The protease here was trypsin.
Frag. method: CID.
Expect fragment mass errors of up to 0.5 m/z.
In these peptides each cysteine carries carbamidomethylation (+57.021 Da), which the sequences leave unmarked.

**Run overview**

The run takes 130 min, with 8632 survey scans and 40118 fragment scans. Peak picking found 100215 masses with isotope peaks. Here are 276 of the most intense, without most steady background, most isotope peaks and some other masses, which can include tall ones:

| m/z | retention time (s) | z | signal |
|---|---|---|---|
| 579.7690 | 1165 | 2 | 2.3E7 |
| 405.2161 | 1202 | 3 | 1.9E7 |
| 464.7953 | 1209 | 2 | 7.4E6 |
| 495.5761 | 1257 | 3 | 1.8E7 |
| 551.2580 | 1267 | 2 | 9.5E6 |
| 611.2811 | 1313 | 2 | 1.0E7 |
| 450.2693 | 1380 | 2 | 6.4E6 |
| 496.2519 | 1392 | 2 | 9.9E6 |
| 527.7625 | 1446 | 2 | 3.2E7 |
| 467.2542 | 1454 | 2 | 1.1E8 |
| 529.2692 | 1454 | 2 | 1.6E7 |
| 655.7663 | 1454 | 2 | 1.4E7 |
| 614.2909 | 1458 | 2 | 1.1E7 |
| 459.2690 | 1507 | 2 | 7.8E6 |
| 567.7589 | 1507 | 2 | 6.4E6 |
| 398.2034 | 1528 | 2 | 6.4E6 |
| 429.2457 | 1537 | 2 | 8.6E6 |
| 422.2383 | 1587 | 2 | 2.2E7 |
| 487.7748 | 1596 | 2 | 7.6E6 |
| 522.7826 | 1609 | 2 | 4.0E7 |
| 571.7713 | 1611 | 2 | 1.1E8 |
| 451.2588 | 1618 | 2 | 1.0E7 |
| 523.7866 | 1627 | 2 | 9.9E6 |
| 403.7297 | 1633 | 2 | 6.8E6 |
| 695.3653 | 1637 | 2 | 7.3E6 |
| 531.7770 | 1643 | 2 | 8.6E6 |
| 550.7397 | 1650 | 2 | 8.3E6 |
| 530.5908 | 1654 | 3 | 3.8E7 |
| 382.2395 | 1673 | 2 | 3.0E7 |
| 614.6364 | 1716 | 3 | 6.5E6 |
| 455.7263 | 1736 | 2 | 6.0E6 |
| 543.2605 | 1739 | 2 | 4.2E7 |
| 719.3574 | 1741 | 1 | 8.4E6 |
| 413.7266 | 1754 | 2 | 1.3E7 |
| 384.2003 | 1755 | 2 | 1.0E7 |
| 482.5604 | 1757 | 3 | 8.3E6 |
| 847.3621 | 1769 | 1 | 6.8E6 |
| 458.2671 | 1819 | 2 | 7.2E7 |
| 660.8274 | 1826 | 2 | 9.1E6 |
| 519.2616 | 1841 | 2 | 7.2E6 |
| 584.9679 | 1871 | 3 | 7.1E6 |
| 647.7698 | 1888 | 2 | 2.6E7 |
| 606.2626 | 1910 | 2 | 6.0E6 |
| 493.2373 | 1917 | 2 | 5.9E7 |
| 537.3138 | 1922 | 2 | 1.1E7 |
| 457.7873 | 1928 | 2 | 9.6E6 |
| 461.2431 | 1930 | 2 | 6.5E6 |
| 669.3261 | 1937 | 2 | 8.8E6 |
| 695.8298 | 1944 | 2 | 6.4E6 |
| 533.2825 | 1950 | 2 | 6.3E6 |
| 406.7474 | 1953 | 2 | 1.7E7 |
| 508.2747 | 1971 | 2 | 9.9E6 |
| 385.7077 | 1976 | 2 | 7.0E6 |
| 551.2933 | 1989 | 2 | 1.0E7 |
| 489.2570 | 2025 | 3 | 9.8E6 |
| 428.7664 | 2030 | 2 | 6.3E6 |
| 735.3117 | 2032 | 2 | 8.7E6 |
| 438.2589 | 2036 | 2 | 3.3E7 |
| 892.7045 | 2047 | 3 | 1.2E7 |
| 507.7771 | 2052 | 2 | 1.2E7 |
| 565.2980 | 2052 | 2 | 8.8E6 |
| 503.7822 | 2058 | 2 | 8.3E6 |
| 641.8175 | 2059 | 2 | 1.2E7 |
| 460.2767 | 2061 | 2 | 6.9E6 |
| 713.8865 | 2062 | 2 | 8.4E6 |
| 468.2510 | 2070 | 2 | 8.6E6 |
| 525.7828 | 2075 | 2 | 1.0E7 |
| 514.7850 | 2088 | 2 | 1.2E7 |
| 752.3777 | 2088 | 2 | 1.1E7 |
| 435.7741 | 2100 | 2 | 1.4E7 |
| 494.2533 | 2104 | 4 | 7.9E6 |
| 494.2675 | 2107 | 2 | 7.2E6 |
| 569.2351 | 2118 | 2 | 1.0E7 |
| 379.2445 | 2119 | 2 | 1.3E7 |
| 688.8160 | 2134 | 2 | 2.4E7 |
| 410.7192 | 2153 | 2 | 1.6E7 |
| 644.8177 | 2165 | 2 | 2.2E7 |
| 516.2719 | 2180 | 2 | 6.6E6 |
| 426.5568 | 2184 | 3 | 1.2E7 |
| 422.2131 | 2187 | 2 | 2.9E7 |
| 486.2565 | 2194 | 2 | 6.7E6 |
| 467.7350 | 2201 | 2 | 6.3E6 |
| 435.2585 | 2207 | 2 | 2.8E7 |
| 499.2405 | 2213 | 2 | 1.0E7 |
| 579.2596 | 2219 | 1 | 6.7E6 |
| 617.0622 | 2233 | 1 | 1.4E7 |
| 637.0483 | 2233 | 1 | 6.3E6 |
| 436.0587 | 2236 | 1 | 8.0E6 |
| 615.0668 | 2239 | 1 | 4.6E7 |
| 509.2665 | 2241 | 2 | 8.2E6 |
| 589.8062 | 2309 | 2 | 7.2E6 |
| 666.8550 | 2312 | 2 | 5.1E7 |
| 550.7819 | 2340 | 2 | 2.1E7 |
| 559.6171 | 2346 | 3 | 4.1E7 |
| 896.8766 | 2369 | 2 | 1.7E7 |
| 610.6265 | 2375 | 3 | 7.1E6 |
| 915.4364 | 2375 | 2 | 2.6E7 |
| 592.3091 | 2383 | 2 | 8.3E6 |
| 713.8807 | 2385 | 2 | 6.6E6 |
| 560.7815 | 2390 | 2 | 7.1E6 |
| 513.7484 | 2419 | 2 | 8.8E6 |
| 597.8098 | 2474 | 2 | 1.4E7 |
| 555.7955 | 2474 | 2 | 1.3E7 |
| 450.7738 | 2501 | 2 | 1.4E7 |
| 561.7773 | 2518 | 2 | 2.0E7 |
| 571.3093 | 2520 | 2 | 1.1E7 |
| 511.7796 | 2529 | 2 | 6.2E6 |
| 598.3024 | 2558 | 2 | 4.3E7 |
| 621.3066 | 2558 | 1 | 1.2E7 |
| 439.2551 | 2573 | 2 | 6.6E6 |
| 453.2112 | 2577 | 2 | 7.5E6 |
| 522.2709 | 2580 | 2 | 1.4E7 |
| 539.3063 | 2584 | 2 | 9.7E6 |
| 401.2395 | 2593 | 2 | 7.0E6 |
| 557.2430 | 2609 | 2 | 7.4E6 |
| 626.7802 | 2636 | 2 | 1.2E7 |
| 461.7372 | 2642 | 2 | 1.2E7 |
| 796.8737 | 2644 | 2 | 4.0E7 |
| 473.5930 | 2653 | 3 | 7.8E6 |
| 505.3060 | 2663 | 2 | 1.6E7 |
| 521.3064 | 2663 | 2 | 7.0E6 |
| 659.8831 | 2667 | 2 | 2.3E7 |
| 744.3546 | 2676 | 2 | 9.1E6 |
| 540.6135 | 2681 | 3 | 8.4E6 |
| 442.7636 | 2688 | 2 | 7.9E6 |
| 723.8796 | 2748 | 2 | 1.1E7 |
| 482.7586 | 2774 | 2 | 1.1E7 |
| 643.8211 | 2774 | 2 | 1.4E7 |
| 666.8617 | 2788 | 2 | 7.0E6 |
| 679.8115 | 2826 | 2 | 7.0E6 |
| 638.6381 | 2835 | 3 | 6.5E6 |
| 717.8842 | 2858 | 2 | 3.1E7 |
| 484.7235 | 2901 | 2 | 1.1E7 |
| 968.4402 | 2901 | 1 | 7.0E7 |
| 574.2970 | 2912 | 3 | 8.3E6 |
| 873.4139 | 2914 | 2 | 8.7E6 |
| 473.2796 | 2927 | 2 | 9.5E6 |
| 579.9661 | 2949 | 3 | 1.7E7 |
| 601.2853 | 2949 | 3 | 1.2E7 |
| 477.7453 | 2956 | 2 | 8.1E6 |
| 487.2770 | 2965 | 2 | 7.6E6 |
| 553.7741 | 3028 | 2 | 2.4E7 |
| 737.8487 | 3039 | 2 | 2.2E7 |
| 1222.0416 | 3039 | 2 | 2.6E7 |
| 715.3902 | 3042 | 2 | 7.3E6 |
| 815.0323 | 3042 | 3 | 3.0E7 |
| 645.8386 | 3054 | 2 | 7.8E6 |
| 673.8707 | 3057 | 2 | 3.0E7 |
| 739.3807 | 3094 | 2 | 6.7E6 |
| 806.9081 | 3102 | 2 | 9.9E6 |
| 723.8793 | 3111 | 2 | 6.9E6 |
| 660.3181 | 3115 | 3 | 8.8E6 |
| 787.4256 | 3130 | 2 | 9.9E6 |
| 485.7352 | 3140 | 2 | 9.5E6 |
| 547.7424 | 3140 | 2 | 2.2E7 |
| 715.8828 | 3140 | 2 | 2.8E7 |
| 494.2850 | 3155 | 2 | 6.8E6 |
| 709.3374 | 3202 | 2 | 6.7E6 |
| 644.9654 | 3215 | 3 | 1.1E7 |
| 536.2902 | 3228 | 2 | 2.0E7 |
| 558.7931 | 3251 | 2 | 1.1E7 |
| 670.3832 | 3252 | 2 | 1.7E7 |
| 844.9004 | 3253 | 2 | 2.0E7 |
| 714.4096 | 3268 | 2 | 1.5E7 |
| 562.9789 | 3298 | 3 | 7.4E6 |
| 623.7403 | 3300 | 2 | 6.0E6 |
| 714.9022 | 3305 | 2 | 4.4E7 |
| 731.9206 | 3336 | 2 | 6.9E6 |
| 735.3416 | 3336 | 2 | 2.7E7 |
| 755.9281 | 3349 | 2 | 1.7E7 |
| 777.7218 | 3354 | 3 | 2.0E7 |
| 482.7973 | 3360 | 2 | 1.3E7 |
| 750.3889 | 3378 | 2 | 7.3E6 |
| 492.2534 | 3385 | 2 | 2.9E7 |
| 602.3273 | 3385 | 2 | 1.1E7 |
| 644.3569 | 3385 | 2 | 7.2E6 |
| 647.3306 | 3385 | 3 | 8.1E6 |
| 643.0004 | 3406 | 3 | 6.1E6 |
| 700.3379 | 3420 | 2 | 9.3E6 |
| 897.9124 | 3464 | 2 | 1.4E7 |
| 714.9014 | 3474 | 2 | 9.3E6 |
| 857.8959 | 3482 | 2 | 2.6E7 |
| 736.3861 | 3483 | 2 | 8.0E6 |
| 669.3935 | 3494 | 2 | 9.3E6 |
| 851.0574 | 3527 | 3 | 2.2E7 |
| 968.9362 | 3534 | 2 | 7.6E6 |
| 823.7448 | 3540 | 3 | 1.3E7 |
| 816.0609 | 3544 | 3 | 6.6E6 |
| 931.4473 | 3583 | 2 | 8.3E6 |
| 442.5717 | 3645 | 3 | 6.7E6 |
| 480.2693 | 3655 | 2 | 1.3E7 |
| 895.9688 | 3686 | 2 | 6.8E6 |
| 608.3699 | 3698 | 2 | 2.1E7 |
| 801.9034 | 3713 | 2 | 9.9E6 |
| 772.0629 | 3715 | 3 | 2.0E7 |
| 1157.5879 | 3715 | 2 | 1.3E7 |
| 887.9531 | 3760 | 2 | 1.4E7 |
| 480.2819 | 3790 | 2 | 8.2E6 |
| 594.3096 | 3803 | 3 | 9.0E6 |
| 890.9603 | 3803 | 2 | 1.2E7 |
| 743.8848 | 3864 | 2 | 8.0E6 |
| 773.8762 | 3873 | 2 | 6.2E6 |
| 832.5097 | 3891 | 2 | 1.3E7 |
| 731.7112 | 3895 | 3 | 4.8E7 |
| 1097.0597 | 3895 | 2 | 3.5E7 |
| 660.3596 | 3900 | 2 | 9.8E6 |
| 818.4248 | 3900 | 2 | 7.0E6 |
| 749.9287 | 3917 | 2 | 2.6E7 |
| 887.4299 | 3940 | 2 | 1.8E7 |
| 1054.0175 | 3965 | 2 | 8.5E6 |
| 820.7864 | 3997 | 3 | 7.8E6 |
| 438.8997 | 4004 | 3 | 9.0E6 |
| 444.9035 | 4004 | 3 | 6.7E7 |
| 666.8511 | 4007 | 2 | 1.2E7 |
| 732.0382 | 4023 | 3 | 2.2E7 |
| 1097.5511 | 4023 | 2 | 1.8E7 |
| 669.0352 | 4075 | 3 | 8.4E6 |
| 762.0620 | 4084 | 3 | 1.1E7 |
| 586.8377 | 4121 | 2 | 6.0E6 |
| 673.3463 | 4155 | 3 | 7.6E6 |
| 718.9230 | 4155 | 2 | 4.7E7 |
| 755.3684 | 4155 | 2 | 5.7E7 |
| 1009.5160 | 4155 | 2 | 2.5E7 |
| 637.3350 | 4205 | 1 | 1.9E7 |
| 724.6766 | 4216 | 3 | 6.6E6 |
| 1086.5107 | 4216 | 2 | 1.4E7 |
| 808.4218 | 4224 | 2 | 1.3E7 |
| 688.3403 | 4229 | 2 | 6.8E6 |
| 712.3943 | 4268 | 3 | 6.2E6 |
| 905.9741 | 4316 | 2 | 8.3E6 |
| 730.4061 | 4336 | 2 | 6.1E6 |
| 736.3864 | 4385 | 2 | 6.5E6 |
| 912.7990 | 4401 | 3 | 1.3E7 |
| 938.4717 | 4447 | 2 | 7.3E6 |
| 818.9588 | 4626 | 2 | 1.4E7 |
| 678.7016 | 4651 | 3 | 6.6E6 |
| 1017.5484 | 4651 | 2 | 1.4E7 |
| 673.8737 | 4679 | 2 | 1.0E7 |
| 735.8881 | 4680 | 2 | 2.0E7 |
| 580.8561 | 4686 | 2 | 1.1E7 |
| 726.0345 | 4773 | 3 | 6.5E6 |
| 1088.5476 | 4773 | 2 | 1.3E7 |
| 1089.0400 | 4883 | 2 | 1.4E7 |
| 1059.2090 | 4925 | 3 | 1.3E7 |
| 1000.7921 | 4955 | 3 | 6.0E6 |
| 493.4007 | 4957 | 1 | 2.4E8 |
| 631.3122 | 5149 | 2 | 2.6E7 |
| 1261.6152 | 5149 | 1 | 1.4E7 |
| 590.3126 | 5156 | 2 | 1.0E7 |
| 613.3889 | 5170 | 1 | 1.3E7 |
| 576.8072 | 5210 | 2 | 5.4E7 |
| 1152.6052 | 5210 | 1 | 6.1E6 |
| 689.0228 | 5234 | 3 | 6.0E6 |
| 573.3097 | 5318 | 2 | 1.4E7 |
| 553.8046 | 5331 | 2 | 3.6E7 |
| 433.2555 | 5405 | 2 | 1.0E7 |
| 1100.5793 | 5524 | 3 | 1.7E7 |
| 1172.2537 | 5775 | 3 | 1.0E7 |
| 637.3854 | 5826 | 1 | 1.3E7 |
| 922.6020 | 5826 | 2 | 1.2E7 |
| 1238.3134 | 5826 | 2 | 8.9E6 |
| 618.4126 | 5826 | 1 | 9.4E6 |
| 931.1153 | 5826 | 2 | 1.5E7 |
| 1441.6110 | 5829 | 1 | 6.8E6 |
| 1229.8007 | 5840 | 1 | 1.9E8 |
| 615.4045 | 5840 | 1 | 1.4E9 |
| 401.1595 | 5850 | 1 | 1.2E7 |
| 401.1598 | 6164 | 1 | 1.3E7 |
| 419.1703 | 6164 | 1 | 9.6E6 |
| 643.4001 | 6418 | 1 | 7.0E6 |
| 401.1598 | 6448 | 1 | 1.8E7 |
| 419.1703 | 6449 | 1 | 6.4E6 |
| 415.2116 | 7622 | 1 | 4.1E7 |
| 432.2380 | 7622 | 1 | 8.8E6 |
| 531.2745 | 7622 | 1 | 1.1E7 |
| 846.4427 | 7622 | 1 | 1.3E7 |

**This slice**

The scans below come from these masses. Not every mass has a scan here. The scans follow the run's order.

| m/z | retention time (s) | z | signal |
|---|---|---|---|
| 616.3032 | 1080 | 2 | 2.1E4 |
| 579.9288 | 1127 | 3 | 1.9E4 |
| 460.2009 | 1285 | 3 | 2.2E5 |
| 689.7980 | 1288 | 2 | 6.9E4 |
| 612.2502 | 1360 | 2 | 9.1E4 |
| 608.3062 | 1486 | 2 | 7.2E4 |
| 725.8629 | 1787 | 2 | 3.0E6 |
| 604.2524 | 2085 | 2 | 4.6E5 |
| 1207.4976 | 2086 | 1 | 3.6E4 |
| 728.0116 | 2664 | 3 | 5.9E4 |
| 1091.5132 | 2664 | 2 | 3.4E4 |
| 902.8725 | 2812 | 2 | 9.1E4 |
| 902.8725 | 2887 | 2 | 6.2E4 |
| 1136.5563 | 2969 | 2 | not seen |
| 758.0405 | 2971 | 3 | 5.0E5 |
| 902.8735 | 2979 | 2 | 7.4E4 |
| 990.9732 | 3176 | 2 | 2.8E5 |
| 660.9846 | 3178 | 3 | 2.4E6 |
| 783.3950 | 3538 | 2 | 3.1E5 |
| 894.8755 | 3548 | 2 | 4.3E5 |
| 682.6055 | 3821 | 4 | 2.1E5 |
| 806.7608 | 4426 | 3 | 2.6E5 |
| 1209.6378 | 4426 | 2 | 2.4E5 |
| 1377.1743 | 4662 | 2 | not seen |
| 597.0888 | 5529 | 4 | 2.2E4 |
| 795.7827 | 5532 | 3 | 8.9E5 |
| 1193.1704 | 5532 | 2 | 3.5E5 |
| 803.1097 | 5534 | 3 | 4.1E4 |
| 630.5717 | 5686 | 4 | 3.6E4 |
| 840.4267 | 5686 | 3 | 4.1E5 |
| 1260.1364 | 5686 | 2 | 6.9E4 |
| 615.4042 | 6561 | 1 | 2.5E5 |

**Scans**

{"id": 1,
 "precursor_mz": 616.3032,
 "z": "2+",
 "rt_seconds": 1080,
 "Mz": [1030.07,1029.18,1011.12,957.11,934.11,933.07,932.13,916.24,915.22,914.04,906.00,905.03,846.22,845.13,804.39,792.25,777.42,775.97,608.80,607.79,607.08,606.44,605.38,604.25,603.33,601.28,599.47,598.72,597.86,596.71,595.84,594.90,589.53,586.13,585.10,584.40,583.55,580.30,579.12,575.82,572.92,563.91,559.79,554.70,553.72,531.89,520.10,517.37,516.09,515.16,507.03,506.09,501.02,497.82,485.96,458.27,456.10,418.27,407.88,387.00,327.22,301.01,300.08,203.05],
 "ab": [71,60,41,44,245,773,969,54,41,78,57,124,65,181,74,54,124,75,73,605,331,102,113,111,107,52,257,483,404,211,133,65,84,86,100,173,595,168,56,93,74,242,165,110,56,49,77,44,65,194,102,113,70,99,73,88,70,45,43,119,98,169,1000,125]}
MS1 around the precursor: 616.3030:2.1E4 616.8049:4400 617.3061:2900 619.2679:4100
First choice: KVVEM(+15.99)QNSPPS (prob. 99%)
Interpreted peaks: y2 = 203.05, y3 = 300.08, y4 = 387.00, y5 = 501.02, y7 = 775.97, y8 = 905.03, b3 = 327.22, b4 = 456.10, b5 = 603.33, b7 = 845.13, b8 = 932.13, b9 = 1029.18, b9^2 = 515.16, b5-H2O = 585.10, parent-H2O^2 = 607.08, b7 iso1 = 846.22, y8 iso1 = 906.00

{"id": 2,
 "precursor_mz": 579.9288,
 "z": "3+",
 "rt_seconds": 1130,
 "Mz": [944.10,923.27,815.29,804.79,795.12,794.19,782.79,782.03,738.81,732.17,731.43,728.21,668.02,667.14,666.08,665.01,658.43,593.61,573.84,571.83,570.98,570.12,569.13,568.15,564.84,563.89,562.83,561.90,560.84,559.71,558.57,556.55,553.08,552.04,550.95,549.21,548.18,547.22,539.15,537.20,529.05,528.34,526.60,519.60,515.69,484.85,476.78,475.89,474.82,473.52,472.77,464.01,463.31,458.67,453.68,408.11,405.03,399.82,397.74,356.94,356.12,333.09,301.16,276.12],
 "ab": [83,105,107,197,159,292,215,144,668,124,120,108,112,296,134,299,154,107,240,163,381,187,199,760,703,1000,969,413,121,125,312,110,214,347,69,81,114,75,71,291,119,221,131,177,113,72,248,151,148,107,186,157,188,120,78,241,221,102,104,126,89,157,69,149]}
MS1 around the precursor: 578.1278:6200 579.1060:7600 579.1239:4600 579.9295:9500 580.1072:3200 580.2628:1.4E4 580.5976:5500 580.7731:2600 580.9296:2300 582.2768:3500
First choice: KGQEGNNSEELM(+15.99)ETR (prob. 99%)
Interpreted peaks: y2 = 276.12, y3 = 405.03, y4 = 552.04, y5 = 665.01, y6 = 794.19, y7 = 923.27, y9^2 = 562.83, b7 = 728.21, b8 = 815.29, b8^2 = 408.11, b9^2 = 472.77, b10^2 = 537.20, b11^2 = 593.61, b12^2 = 667.14, y5 iso1 = 666.08, y6 iso1 = 795.12

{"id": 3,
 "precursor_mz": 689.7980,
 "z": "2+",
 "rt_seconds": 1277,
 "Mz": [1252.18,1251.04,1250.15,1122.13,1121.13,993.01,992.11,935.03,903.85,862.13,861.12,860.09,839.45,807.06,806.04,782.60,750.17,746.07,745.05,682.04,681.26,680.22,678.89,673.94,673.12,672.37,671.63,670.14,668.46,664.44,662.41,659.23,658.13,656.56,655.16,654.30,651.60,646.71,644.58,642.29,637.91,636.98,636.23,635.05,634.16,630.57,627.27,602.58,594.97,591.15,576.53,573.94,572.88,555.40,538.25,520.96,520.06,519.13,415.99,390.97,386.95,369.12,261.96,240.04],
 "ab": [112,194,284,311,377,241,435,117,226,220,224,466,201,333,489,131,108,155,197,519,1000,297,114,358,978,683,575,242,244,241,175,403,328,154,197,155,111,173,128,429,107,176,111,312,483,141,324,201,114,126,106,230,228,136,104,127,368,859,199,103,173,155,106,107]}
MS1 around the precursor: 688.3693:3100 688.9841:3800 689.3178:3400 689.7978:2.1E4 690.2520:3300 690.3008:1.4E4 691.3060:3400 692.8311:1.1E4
First choice: KEEGEGDDAWSR (prob. 99%)
Interpreted peaks: y2 = 261.96, y4 = 519.13, y5 = 634.16, y7 = 806.04, y8 = 935.03, y9 = 992.11, y10 = 1121.13, y11 = 1250.15, b3 = 386.95, b5 = 572.88, b7 = 745.05, b8 = 860.09, b2-H2O = 240.04, a4 = 415.99, y4 iso1 = 520.06, b8 iso1 = 861.12, y9 iso1 = 993.01, y10 iso1 = 1122.13, y11 iso1 = 1251.04

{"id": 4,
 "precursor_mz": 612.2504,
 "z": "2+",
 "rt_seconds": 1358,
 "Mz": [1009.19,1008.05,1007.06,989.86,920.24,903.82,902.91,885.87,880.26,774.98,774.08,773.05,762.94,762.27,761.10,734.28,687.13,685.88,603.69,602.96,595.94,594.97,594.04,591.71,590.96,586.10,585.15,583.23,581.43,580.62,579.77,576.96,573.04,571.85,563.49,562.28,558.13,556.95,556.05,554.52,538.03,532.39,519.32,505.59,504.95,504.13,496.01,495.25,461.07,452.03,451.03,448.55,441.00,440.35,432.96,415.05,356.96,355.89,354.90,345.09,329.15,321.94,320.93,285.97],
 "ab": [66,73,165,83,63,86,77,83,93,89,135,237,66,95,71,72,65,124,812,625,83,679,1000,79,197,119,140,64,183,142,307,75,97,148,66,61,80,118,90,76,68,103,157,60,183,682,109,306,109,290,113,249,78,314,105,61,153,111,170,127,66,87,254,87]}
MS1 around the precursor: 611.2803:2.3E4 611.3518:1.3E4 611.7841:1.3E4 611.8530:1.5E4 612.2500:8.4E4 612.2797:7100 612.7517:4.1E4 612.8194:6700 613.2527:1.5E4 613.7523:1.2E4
First choice: DTSM(+15.99)SAYMSSK (prob. 99%)
Interpreted peaks: y3 = 320.93, y4 = 452.03, y6 = 685.88, y7 = 773.05, y8 = 920.24, y9 = 1007.06, y9^2 = 504.13, y10^2 = 554.52, b4 = 451.03, b5 = 538.03, b3-H2O = 285.97, b4-H2O = 432.96, b6-H2O = 590.96, parent-H2O^2 = 602.96, y7 iso1 = 774.08, y9 iso1 = 1008.05

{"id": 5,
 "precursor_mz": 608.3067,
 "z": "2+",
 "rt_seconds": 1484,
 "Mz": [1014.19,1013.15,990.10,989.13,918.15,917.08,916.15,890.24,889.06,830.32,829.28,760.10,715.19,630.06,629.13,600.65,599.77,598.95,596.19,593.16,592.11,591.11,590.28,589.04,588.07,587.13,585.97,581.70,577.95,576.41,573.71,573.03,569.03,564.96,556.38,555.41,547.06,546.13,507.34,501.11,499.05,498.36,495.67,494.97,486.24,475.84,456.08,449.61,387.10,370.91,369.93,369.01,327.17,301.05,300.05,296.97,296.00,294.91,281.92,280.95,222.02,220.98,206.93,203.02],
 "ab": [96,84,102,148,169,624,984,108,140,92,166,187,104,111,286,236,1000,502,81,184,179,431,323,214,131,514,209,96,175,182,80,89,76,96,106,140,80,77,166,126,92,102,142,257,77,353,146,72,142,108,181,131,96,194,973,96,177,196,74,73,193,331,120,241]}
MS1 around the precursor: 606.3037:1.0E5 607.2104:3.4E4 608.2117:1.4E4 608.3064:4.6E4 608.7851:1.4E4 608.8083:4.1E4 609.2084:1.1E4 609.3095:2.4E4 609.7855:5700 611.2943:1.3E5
Against scan 1, this peptide measures about 15.99 Da lighter. Shared peaks include that scan's b3, b4, y2, y3, y4 and y5. Moved by the same mass: scan 1's b5 to 587.13, b7 to 829.28, b8 to 916.15, y7 to 760.10, y8 to 889.06.
First choice: KVVEMQNSPPS (prob. 99%)
Interpreted peaks: y2 = 203.02, y3 = 300.05, y4 = 387.10, y5 = 501.11, y6 = 629.13, y7 = 760.10, y8 = 889.06, b3 = 327.17, b4 = 456.08, b5 = 587.13, b6 = 715.19, b7 = 829.28, b8 = 916.15, y3-H2O = 281.92, y4-H2O = 369.01, b5-H2O = 569.03, b8-H2O^2 = 449.61, parent-H2O^2 = 598.95, b5 iso1 = 588.07, y6 iso1 = 630.06, b7 iso1 = 830.32, b8 iso1 = 917.08

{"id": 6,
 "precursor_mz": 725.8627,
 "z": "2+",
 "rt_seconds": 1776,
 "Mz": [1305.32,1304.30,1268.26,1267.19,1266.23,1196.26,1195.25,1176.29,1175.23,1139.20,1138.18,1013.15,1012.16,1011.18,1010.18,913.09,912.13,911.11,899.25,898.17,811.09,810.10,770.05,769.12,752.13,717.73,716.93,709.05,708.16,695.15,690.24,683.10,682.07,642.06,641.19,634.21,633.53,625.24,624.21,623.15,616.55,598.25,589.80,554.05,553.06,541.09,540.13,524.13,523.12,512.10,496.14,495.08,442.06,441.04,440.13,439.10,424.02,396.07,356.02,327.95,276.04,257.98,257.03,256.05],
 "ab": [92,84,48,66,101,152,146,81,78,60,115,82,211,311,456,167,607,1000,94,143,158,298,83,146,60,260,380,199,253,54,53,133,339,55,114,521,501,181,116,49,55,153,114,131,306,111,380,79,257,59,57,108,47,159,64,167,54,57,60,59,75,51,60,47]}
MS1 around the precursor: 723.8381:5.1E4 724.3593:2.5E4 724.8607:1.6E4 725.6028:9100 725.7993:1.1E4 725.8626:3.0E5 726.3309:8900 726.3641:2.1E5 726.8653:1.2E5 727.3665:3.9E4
First choice: ALAGQVTQENYEK (prob. 99%)
Interpreted peaks: y2 = 276.04, y3 = 439.10, y4 = 553.06, y5 = 682.07, y6 = 810.10, y7 = 911.11, y8 = 1010.18, y9 = 1138.18, y10 = 1195.25, y10^2 = 598.25, y11 = 1266.23, y11^2 = 634.21, y12^2 = 690.24, b3 = 256.05, b5 = 441.04, b6 = 540.13, b7 = 641.19, b8 = 769.12, b9 = 898.17, b11 = 1175.23, b12 = 1304.30, b5-NH3 = 424.02, b6-NH3 = 523.12, b7-H2O = 623.15, b7-NH3 = 624.21, b8-NH3 = 752.13, a6 = 512.10, parent-H2O^2 = 716.93, y3 iso1 = 440.13, b5 iso1 = 442.06, b6-NH3 iso1 = 524.13, b6 iso1 = 541.09, y4 iso1 = 554.05, b7 iso1 = 642.06, y5 iso1 = 683.10, b8 iso1 = 770.05, y6 iso1 = 811.09, b9 iso1 = 899.25, y7 iso1 = 912.13, y8 iso1 = 1011.18, y9 iso1 = 1139.20, y11 iso1 = 1267.19

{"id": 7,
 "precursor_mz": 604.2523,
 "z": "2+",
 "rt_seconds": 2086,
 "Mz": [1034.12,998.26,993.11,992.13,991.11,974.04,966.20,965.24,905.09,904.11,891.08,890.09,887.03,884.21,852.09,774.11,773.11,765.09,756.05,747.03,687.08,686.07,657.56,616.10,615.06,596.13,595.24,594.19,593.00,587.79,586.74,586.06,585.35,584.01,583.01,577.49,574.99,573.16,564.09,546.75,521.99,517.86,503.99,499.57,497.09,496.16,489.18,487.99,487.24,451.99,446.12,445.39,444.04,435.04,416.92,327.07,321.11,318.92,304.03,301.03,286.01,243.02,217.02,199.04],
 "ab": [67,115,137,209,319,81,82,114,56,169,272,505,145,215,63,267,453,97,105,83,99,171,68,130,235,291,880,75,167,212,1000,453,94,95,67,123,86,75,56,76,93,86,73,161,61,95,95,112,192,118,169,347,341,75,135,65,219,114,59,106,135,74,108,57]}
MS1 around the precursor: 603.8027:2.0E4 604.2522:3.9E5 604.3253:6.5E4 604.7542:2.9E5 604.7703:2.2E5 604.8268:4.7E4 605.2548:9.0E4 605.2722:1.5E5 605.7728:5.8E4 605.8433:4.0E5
Relative to scan 4, this peptide measures about 16.00 Da lighter. Recurring here: that scan's y4, y6 and y7. Moved by the same mass, divided by the ion's charge: that scan's b5 to 521.99, y8 to 904.11, y9 to 991.11, y9^2 to 496.16, y10^2 to 546.75.
First choice: DTSMSAYMSSK (prob. 99%)
Interpreted peaks: y4 = 451.99, y5 = 615.06, y6 = 686.07, y7 = 773.11, y8 = 904.11, y9 = 991.11, y9^2 = 496.16, y10^2 = 546.75, b5 = 521.99, b6 = 593.00, b7 = 756.05, b8 = 887.03, b9 = 974.04, b4-H2O = 416.92, b5-H2O = 503.99, b6-H2O = 574.99, parent-H2O^2 = 595.24, b6 iso1 = 594.19, y6 iso1 = 687.08, y7 iso1 = 774.11, y8 iso1 = 905.09, y9 iso1 = 992.13

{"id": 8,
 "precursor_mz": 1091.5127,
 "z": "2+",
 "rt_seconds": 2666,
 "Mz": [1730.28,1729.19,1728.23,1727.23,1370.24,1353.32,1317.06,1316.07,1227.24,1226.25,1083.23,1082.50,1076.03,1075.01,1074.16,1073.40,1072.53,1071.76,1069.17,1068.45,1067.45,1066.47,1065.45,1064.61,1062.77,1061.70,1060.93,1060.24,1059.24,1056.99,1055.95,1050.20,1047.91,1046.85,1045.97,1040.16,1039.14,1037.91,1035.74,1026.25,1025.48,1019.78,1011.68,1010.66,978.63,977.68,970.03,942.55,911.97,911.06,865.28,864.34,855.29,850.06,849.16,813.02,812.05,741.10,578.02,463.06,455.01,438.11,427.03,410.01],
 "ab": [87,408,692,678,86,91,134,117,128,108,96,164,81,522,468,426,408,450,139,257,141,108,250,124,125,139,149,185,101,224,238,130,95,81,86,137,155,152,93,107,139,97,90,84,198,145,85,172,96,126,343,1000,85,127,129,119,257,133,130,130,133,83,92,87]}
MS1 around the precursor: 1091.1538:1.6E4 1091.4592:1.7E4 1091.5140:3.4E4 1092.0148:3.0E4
First choice: QVAGVPENAGGYQVAYDSGSGR (prob. 90%)
Interpreted peaks: y5 = 463.06, y6 = 578.02, y7 = 741.10, y8 = 812.05, y9 = 911.06, y10 = 1039.14, y17^2 = 864.34, y19^2 = 942.55, y20^2 = 977.68, b5 = 455.01, b5-NH3 = 438.11, b9-NH3 = 849.16, b14-NH3 = 1353.32, a5 = 427.03, parent-H2O^2 = 1082.50, y8 iso1 = 813.02

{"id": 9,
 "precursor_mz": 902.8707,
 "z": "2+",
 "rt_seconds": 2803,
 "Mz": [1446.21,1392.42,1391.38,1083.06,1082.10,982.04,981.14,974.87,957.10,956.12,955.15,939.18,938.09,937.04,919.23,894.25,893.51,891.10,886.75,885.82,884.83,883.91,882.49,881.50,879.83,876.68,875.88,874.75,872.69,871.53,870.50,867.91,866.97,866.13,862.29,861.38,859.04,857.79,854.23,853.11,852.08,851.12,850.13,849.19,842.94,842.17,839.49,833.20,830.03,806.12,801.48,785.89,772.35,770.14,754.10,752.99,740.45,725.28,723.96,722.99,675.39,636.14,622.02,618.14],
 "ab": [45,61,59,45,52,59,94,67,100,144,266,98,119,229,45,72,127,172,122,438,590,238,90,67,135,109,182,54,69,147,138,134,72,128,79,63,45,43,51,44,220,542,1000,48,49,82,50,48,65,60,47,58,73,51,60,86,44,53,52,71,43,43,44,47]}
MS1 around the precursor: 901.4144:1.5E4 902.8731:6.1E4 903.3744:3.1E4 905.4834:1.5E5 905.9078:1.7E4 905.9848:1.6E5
First choice: LFEDAM(+15.99)TMPGGM(+15.99)GEMR (prob. 55%) or LFEDAM(+15.99)TMPGGMGEM(+15.99)R (prob. 35%)
Interpreted peaks under the best match: y7 = 752.99, y8 = 850.13, y9 = 981.14, y10 = 1082.10, b6 = 722.99, b8 = 955.15, y5-NH3 = 622.02, y8-NH3 = 833.20, b7-H2O = 806.12, b8-H2O = 937.04, parent-H2O^2 = 893.51, y8 iso1 = 851.12, b8-H2O iso1 = 938.09, b8 iso1 = 956.12, y9 iso1 = 982.04, y10 iso1 = 1083.06

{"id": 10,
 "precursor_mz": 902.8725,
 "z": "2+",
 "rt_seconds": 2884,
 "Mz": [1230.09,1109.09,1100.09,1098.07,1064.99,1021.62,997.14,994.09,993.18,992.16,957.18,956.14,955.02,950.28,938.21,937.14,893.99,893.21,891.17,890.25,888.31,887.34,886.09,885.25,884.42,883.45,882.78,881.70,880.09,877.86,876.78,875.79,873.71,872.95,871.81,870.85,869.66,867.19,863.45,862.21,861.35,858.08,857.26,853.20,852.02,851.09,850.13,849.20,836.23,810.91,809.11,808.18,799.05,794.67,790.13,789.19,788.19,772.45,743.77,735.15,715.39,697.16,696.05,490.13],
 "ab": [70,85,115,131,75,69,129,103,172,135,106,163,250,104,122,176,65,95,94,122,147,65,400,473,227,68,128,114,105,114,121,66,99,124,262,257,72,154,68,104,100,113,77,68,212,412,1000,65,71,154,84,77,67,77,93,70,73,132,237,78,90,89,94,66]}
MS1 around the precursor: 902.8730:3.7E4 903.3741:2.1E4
First choice: LFEDAMTM(+15.99)PGGM(+15.99)GEMR (prob. 45%) or LFEDAMTM(+15.99)PGGMGEM(+15.99)R (prob. 45%)
Interpreted peaks under the best match: y6 = 696.05, y8 = 850.13, y9 = 997.14, y10 = 1098.07, b7 = 808.18, b8 = 955.02, b10 = 1109.09, y7-H2O = 735.15, b7-H2O = 790.13, b8-H2O = 937.14, y8 iso1 = 851.09, b8-H2O iso1 = 938.21, b8 iso1 = 956.14

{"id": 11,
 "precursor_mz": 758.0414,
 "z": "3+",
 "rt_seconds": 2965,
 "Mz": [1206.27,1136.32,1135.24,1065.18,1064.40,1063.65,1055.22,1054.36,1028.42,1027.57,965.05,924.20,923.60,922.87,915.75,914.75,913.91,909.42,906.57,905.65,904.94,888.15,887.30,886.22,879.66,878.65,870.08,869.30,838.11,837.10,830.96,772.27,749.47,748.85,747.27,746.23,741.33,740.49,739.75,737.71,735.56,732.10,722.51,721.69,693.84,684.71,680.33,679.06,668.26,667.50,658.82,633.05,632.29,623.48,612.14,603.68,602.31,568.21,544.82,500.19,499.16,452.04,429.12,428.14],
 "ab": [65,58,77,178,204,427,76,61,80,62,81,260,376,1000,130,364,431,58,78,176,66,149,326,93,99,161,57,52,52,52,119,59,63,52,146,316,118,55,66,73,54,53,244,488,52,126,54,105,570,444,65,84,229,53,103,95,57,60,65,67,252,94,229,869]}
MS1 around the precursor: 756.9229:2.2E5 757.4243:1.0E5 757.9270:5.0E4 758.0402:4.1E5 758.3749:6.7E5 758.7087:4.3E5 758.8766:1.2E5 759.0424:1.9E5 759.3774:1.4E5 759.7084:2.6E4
First choice: SDLHIVSNASCTTNCLAPLAK (prob. 90%)
Interpreted peaks: y4 = 428.14, y5 = 499.16, y10^2 = 544.82, y12^2 = 668.26, b13^2 = 693.84, b15^2 = 830.96, b16^2 = 887.30, b17^2 = 922.87, b20^2 = 1063.65, b16-H2O^2 = 878.65, b17-H2O^2 = 913.91, y4 iso1 = 429.12, y5 iso1 = 500.19

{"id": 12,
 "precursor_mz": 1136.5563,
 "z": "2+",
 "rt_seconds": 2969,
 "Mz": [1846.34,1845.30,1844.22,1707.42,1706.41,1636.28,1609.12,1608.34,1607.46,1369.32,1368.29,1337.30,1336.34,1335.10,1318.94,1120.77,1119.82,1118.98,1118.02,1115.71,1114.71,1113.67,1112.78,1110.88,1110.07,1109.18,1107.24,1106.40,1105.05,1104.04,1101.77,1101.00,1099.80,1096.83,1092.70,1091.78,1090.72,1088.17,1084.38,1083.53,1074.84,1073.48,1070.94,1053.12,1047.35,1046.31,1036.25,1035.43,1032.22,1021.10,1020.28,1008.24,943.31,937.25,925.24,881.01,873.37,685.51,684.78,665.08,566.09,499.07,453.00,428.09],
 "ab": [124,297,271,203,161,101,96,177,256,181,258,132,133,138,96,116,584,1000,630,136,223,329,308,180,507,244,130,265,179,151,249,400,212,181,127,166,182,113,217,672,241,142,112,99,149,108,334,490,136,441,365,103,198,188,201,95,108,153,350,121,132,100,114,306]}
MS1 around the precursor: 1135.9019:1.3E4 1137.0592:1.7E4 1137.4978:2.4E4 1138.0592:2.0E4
First choice: SDLHIVSNASCTTNCLAPLAK (prob. 90%)
Interpreted peaks: y4 = 428.09, y5 = 499.07, y15 = 1607.46, y19^2 = 1035.43, b4 = 453.00, b5 = 566.09, b6 = 665.08, b9 = 937.25, y15 iso1 = 1608.34

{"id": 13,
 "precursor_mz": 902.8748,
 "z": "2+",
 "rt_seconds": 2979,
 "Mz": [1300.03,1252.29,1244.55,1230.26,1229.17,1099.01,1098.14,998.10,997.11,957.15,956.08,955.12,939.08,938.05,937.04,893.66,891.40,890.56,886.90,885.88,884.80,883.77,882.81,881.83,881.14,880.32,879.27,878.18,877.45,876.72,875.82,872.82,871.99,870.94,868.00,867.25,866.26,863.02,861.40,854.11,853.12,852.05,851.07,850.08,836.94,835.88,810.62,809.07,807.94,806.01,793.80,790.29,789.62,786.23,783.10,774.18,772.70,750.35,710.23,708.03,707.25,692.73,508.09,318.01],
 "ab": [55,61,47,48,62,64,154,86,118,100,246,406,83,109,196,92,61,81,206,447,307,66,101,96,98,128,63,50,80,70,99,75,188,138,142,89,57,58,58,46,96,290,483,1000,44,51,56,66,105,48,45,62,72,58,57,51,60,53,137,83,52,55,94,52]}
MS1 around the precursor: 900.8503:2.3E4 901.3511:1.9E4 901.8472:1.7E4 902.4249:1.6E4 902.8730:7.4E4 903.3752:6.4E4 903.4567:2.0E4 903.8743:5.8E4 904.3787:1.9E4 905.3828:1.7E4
First choice: LFEDAMTM(+15.99)PGGMGEM(+15.99)R (prob. 65%) or LFEDAMTM(+15.99)PGGM(+15.99)GEMR (prob. 35%)
Interpreted peaks under the best match: y4 = 508.09, y8 = 850.08, y9 = 997.11, y10 = 1098.14, y11 = 1229.17, y13^2 = 708.03, y14^2 = 772.70, b6 = 707.25, b7 = 807.94, b8 = 955.12, b7-H2O = 790.29, b8-H2O = 937.04, parent-H2O^2 = 893.66, b7 iso1 = 809.07, y8 iso1 = 851.07, b8-H2O iso1 = 938.05, b8 iso1 = 956.08, y9 iso1 = 998.10, y10 iso1 = 1099.01, y11 iso1 = 1230.26

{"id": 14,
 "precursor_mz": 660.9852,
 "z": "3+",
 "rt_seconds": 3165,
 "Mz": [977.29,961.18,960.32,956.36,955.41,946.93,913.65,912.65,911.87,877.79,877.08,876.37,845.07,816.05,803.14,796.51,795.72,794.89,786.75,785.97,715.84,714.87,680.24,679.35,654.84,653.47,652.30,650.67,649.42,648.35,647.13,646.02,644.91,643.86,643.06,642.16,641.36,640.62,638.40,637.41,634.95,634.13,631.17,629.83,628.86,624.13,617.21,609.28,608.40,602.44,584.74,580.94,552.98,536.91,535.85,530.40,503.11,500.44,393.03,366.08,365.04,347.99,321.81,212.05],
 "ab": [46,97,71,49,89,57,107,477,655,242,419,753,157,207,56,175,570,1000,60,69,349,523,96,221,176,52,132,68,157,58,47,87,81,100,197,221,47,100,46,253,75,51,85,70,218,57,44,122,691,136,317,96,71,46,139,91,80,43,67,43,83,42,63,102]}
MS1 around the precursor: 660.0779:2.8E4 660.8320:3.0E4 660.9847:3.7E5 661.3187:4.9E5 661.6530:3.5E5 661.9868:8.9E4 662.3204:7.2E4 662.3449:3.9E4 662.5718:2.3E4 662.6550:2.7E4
First choice: ASAYCATWDANKPLAWR (prob. 99%)
Interpreted peaks: y5 = 642.16, y5^2 = 321.81, y9^2 = 535.85, y10^2 = 628.86, y11^2 = 679.35, y12^2 = 714.87, y13^2 = 794.89, y13^3 = 530.40, y14^2 = 876.37, y14^3 = 584.74, y15^2 = 911.87, y15^3 = 608.40, y16^3 = 637.41, b4 = 393.03, b6 = 624.13, b3-H2O = 212.05, y8 or y16^2 = 955.41

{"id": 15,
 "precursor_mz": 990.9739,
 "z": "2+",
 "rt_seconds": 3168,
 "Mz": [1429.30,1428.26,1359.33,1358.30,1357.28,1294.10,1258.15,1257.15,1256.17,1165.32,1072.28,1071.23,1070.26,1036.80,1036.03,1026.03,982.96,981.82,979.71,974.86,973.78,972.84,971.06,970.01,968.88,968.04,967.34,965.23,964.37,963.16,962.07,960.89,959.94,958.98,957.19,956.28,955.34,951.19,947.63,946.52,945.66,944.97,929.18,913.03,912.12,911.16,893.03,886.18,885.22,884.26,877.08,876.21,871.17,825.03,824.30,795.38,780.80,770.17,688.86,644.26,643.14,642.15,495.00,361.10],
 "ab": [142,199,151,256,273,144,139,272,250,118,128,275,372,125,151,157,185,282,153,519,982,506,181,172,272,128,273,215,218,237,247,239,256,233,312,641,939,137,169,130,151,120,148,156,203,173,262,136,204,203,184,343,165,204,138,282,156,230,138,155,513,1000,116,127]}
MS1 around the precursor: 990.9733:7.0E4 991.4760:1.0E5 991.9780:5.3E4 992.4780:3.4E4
First choice: ASAYCATWDANKPLAWR (prob. 99%)
Interpreted peaks: y2 = 361.10, y5 = 642.15, y6 = 770.17, y7 = 884.26, y8 = 955.34, y9 = 1070.26, y11 = 1357.28, y14^2 = 876.21, b8 = 911.16, b9 = 1026.03, b8-H2O = 893.03, parent-H2O^2 = 981.82, y5 iso1 = 643.14, y8 iso1 = 956.28, y9 iso1 = 1071.23, y11 iso1 = 1358.30

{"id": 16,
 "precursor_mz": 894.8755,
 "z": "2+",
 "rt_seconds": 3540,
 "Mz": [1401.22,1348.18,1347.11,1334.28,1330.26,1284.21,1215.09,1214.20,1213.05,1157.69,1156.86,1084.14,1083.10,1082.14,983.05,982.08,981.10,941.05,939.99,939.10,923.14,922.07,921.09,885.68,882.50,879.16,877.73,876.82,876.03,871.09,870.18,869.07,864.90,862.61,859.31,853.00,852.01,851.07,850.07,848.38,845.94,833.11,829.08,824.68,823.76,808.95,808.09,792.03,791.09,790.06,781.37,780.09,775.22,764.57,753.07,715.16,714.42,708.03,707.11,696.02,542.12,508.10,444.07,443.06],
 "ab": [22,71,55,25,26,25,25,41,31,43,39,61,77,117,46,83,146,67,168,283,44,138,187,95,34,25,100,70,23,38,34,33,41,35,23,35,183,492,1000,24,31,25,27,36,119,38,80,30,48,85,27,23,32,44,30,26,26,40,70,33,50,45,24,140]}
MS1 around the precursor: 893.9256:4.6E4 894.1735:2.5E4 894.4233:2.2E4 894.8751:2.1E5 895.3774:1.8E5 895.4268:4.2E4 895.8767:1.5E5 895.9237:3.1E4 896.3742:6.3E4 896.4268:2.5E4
First choice: LFEDAMTMPGGMGEM(+15.99)R (prob. 75%) or LFEDAMTMPGGM(+15.99)GEMR (prob. 20%)
Interpreted peaks under the best match: y4 = 508.10, y6 = 696.02, y7 = 753.07, y8 = 850.07, y9 = 981.10, y10 = 1082.14, y12 = 1284.21, y14^2 = 764.57, b6 = 707.11, b7 = 808.09, b8 = 939.10, y8-NH3 = 833.11, b7-H2O = 790.06, b8-H2O = 921.09, a7 = 780.09, parent-H2O^2 = 885.68, b6 iso1 = 708.03, b7 iso1 = 808.95, y8 iso1 = 851.07, b8-H2O iso1 = 922.07, b8 iso1 = 939.99, y9 iso1 = 982.08, y10 iso1 = 1083.10

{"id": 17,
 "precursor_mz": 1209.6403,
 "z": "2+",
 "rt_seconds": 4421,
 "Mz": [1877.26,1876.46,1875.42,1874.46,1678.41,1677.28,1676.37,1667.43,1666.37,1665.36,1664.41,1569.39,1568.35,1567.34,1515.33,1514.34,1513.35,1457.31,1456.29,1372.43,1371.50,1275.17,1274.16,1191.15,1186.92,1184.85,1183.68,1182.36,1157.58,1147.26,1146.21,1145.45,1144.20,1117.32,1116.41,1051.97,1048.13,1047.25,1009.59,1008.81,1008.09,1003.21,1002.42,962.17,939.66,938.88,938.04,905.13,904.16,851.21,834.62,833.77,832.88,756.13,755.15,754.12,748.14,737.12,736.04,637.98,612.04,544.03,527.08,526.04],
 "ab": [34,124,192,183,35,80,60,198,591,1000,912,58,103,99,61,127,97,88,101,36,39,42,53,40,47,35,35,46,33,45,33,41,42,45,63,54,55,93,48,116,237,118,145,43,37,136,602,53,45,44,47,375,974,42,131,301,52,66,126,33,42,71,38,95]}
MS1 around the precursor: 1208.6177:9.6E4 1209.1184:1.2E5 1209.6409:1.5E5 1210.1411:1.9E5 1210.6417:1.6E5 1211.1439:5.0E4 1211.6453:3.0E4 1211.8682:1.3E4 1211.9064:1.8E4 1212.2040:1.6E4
First choice: SVEVEPLPPPVQVGEITEEELK (prob. 99%)
Interpreted peaks: y6 = 748.14, y9 = 1047.25, y14 = 1567.34, y15 = 1664.41, y15^2 = 832.88, y17^2 = 938.04, y18^2 = 1002.42, y19^2 = 1051.97, b5 = 544.03, b7 = 754.12, b8 = 851.21, b11 = 1144.20, b13 = 1371.50, b5-H2O = 526.04, b7-H2O or y13^2 = 736.04, b5-H2O iso1 = 527.08, b7 iso1 = 755.15, y9 iso1 = 1048.13, b13 iso1 = 1372.43, y14 iso1 = 1568.35, y15 iso1 = 1665.36

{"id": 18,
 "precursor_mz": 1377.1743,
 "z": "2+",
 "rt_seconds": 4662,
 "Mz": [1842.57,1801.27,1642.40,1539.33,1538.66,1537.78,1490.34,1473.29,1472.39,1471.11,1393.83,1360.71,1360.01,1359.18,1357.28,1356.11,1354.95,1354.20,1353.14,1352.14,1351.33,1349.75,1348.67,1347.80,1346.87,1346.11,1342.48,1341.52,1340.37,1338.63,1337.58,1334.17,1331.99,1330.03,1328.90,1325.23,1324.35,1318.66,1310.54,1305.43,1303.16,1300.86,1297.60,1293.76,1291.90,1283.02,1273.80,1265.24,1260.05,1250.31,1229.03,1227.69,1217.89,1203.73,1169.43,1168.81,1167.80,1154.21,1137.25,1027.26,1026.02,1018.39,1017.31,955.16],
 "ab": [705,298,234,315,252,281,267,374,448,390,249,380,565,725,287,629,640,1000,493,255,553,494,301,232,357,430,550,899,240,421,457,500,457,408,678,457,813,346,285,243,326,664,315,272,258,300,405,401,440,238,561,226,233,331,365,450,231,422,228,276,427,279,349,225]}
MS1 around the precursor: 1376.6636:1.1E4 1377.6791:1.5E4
First choice: SAFNSIYNNTGIFGIQATTGSDFVTK (prob. 60%)
Interpreted peaks: y9 = 955.16, y10 = 1026.02, y11 = 1154.21, y13 = 1324.35, y22^2 = 1167.80, b11 = 1169.43, y11-NH3 = 1137.25, y12-NH3 = 1250.31, y13 iso1 = 1325.23

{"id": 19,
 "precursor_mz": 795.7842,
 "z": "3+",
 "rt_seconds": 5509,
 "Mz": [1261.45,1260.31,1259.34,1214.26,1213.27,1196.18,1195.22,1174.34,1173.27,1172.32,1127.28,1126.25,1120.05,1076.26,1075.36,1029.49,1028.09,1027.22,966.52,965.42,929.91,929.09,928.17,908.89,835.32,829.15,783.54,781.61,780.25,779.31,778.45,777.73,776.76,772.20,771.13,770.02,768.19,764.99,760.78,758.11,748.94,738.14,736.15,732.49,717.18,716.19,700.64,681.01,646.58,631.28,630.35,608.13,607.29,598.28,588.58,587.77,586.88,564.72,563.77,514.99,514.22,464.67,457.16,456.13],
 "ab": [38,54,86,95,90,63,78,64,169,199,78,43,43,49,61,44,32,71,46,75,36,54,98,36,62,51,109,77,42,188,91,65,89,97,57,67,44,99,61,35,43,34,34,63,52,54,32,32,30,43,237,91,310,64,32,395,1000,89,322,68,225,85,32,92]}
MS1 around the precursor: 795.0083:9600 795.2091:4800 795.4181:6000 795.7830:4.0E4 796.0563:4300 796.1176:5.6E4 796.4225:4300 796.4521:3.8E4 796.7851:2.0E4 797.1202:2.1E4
First choice: TPSTDVVEVVVSPPYVFLPLVK (prob. 90%)
Interpreted peaks: y4 = 456.13, y6 = 716.19, y9 = 1075.36, y10 = 1172.32, y10^2 = 586.88, y11 = 1259.34, y11^2 = 630.35, y14^2 = 779.31, b8 = 829.15, b9 = 928.17, b9^2 = 464.67, b10 = 1027.22, b10^2 = 514.22, b11 = 1126.25, b11^2 = 563.77, b12 = 1213.27, b12^2 = 607.29, b15-H2O^2 = 776.76, y4 iso1 = 457.16, b9 iso1 = 929.09, b10 iso1 = 1028.09, y9 iso1 = 1076.26, y10 iso1 = 1173.27, y11 iso1 = 1260.31

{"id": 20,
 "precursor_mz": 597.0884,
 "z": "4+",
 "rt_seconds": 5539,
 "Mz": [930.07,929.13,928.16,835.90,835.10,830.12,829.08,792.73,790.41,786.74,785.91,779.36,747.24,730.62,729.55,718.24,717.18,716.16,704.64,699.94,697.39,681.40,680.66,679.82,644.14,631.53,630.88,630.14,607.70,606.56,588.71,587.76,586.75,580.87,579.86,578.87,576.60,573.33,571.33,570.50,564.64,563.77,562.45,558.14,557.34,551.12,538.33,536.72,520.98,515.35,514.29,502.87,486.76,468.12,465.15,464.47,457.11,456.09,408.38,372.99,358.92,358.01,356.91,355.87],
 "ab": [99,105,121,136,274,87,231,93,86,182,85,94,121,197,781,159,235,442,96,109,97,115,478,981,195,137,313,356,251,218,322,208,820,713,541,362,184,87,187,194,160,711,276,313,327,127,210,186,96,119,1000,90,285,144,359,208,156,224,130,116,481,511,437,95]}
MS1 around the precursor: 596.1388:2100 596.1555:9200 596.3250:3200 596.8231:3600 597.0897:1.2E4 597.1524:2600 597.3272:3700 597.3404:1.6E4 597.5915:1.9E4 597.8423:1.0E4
The same neutral mass as scan 19, at another charge. Recurring here: scan 19's b8, b9, b11^2, y4, y6, y10^2 and y11^2.
First choice: TPSTDVVEVVVSPPYVFLPLVK (prob. 98%)
Interpreted peaks: y4 = 456.09, y6 = 716.16, y10^2 = 586.75, y11^2 = 630.14, y12^2 = 679.82, y13^2 = 729.55, b8 = 829.08, b9 = 928.16, b11^2 = 563.77, b15^2 = 785.91, y5-H2O = 551.12, y6 iso1 = 717.18, b8 iso1 = 830.12

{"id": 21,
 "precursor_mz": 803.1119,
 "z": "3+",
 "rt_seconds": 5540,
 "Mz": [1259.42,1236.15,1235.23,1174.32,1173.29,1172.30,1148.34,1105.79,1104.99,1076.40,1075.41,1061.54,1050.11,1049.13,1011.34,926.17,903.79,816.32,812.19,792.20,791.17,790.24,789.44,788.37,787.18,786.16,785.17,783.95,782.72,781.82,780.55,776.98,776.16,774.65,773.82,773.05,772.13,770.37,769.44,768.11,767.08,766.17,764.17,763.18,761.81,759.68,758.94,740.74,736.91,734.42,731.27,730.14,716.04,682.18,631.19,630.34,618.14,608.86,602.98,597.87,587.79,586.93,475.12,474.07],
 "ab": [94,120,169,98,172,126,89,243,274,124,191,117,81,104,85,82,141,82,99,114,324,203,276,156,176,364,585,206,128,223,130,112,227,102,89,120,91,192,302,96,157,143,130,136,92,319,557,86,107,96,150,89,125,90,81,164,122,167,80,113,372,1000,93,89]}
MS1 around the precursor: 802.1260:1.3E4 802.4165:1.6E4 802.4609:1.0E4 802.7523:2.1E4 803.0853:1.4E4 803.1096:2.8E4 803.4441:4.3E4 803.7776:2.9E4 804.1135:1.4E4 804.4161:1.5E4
First choice: no peptide assigned

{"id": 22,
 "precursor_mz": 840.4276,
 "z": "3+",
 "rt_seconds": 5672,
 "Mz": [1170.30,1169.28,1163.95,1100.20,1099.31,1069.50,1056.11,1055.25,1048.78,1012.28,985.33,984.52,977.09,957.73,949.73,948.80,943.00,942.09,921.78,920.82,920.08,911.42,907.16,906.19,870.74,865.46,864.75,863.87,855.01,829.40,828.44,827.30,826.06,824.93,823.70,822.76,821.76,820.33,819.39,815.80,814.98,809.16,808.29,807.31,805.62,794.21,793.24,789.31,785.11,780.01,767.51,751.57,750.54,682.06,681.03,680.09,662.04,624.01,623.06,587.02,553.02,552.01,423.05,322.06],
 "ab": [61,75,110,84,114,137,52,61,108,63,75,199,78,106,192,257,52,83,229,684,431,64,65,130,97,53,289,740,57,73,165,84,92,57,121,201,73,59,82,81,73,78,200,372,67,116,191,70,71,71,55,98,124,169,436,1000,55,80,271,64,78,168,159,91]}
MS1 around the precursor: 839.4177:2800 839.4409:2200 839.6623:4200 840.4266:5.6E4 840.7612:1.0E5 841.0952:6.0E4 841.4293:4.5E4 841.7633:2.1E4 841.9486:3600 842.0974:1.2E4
First choice: AEATDVANAVLDGSDAILLGAETFR (prob. 90%)
Interpreted peaks: y2 = 322.06, y3 = 423.05, y4 = 552.01, y5 = 623.06, y6 = 680.09, y7 = 793.24, y8 = 906.19, y15^2 = 789.31, b6 = 587.02, b10 = 942.09, b11 = 1055.25, b16^2 = 750.54, b17^2 = 807.31, b18^2 = 863.87, b19^2 = 920.82, b20^2 = 948.80, b21^2 = 984.52, b22^2 = 1048.78, b23^2 = 1099.31, y6-H2O = 662.04, b9-NH3 = 826.06, b19-H2O^2 = 911.42, b24-H2O^2 = 1163.95, y4 iso1 = 553.02, y5 iso1 = 624.01, y6 iso1 = 681.03, y7 iso1 = 794.21, y8 iso1 = 907.16, b10 iso1 = 943.00

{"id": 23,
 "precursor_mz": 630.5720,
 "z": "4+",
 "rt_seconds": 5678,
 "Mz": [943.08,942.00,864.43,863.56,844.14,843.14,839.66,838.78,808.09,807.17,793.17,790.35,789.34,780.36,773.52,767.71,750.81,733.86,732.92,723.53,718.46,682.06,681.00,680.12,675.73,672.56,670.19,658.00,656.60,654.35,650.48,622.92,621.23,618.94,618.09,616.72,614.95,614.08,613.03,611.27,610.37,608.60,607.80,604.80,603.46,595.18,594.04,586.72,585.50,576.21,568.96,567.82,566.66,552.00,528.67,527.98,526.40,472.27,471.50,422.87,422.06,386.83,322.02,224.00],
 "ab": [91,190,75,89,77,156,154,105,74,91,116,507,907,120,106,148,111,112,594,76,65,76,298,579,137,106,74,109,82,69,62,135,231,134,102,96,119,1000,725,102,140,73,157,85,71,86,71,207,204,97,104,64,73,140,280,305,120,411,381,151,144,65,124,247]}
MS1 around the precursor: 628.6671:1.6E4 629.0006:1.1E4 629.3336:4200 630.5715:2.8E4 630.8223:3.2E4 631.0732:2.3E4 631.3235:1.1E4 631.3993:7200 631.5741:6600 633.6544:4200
The same neutral mass as scan 22, at another charge and at about the same time. The peaks in common include that scan's b16^2, b17^2, y2, y3, y4, y6, y7 and y15^2.
First choice: AEATDVANAVLDGSDAILLGAETFR (prob. 99%)
Interpreted peaks: y2 = 322.02, y3 = 422.87, y4 = 552.00, y6 = 680.12, y7 = 793.17, y14^2 = 732.92, y15^2 = 789.34, y16^2 = 838.78, b9 = 843.14, b10^2 = 471.50, b12^2 = 585.50, b13^2 = 614.08, b16^2 = 750.81, b17^2 = 807.17, y6 iso1 = 681.00, b9 iso1 = 844.14

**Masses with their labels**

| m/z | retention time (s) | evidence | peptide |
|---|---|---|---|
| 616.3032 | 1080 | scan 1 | KVVEM(+15.99)QNSPPS |
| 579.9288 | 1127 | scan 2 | KGQEGNNSEELM(+15.99)ETR |
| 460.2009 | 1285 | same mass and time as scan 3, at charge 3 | KEEGEGDDAWSR |
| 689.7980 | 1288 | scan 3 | KEEGEGDDAWSR |
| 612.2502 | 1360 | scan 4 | DTSM(+15.99)SAYMSSK |
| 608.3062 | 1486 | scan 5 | KVVEMQNSPPS |
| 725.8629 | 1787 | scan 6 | ALAGQVTQENYEK |
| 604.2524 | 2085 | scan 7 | DTSMSAYMSSK |
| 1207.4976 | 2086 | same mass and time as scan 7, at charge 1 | DTSMSAYMSSK |
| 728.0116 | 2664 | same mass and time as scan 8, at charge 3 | QVAGVPENAGGYQVAYDSGSGR |
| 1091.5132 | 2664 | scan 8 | QVAGVPENAGGYQVAYDSGSGR |
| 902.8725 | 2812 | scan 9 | LFEDAM(+15.99)TMPGGM(+15.99)GEMR (site uncertain) |
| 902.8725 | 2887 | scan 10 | LFEDAMTM(+15.99)PGGM(+15.99)GEMR (site uncertain) |
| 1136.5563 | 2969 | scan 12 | SDLHIVSNASCTTNCLAPLAK |
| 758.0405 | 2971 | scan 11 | SDLHIVSNASCTTNCLAPLAK |
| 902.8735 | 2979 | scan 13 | LFEDAMTM(+15.99)PGGMGEM(+15.99)R (site uncertain) |
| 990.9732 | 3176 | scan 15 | ASAYCATWDANKPLAWR |
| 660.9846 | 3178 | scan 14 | ASAYCATWDANKPLAWR |
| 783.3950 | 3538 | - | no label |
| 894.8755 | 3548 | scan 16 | LFEDAMTMPGGMGEM(+15.99)R (site uncertain) |
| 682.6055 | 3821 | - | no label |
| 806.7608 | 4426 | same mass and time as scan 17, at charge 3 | SVEVEPLPPPVQVGEITEEELK |
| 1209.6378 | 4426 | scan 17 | SVEVEPLPPPVQVGEITEEELK |
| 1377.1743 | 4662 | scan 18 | SAFNSIYNNTGIFGIQATTGSDFVTK (uncertain) |
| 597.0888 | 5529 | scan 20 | TPSTDVVEVVVSPPYVFLPLVK |
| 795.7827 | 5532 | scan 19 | TPSTDVVEVVVSPPYVFLPLVK |
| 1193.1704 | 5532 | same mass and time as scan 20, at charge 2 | TPSTDVVEVVVSPPYVFLPLVK |
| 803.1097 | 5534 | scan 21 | no label |
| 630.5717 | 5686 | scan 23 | AEATDVANAVLDGSDAILLGAETFR |
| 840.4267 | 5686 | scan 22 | AEATDVANAVLDGSDAILLGAETFR |
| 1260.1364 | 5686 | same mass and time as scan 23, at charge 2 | AEATDVANAVLDGSDAILLGAETFR |
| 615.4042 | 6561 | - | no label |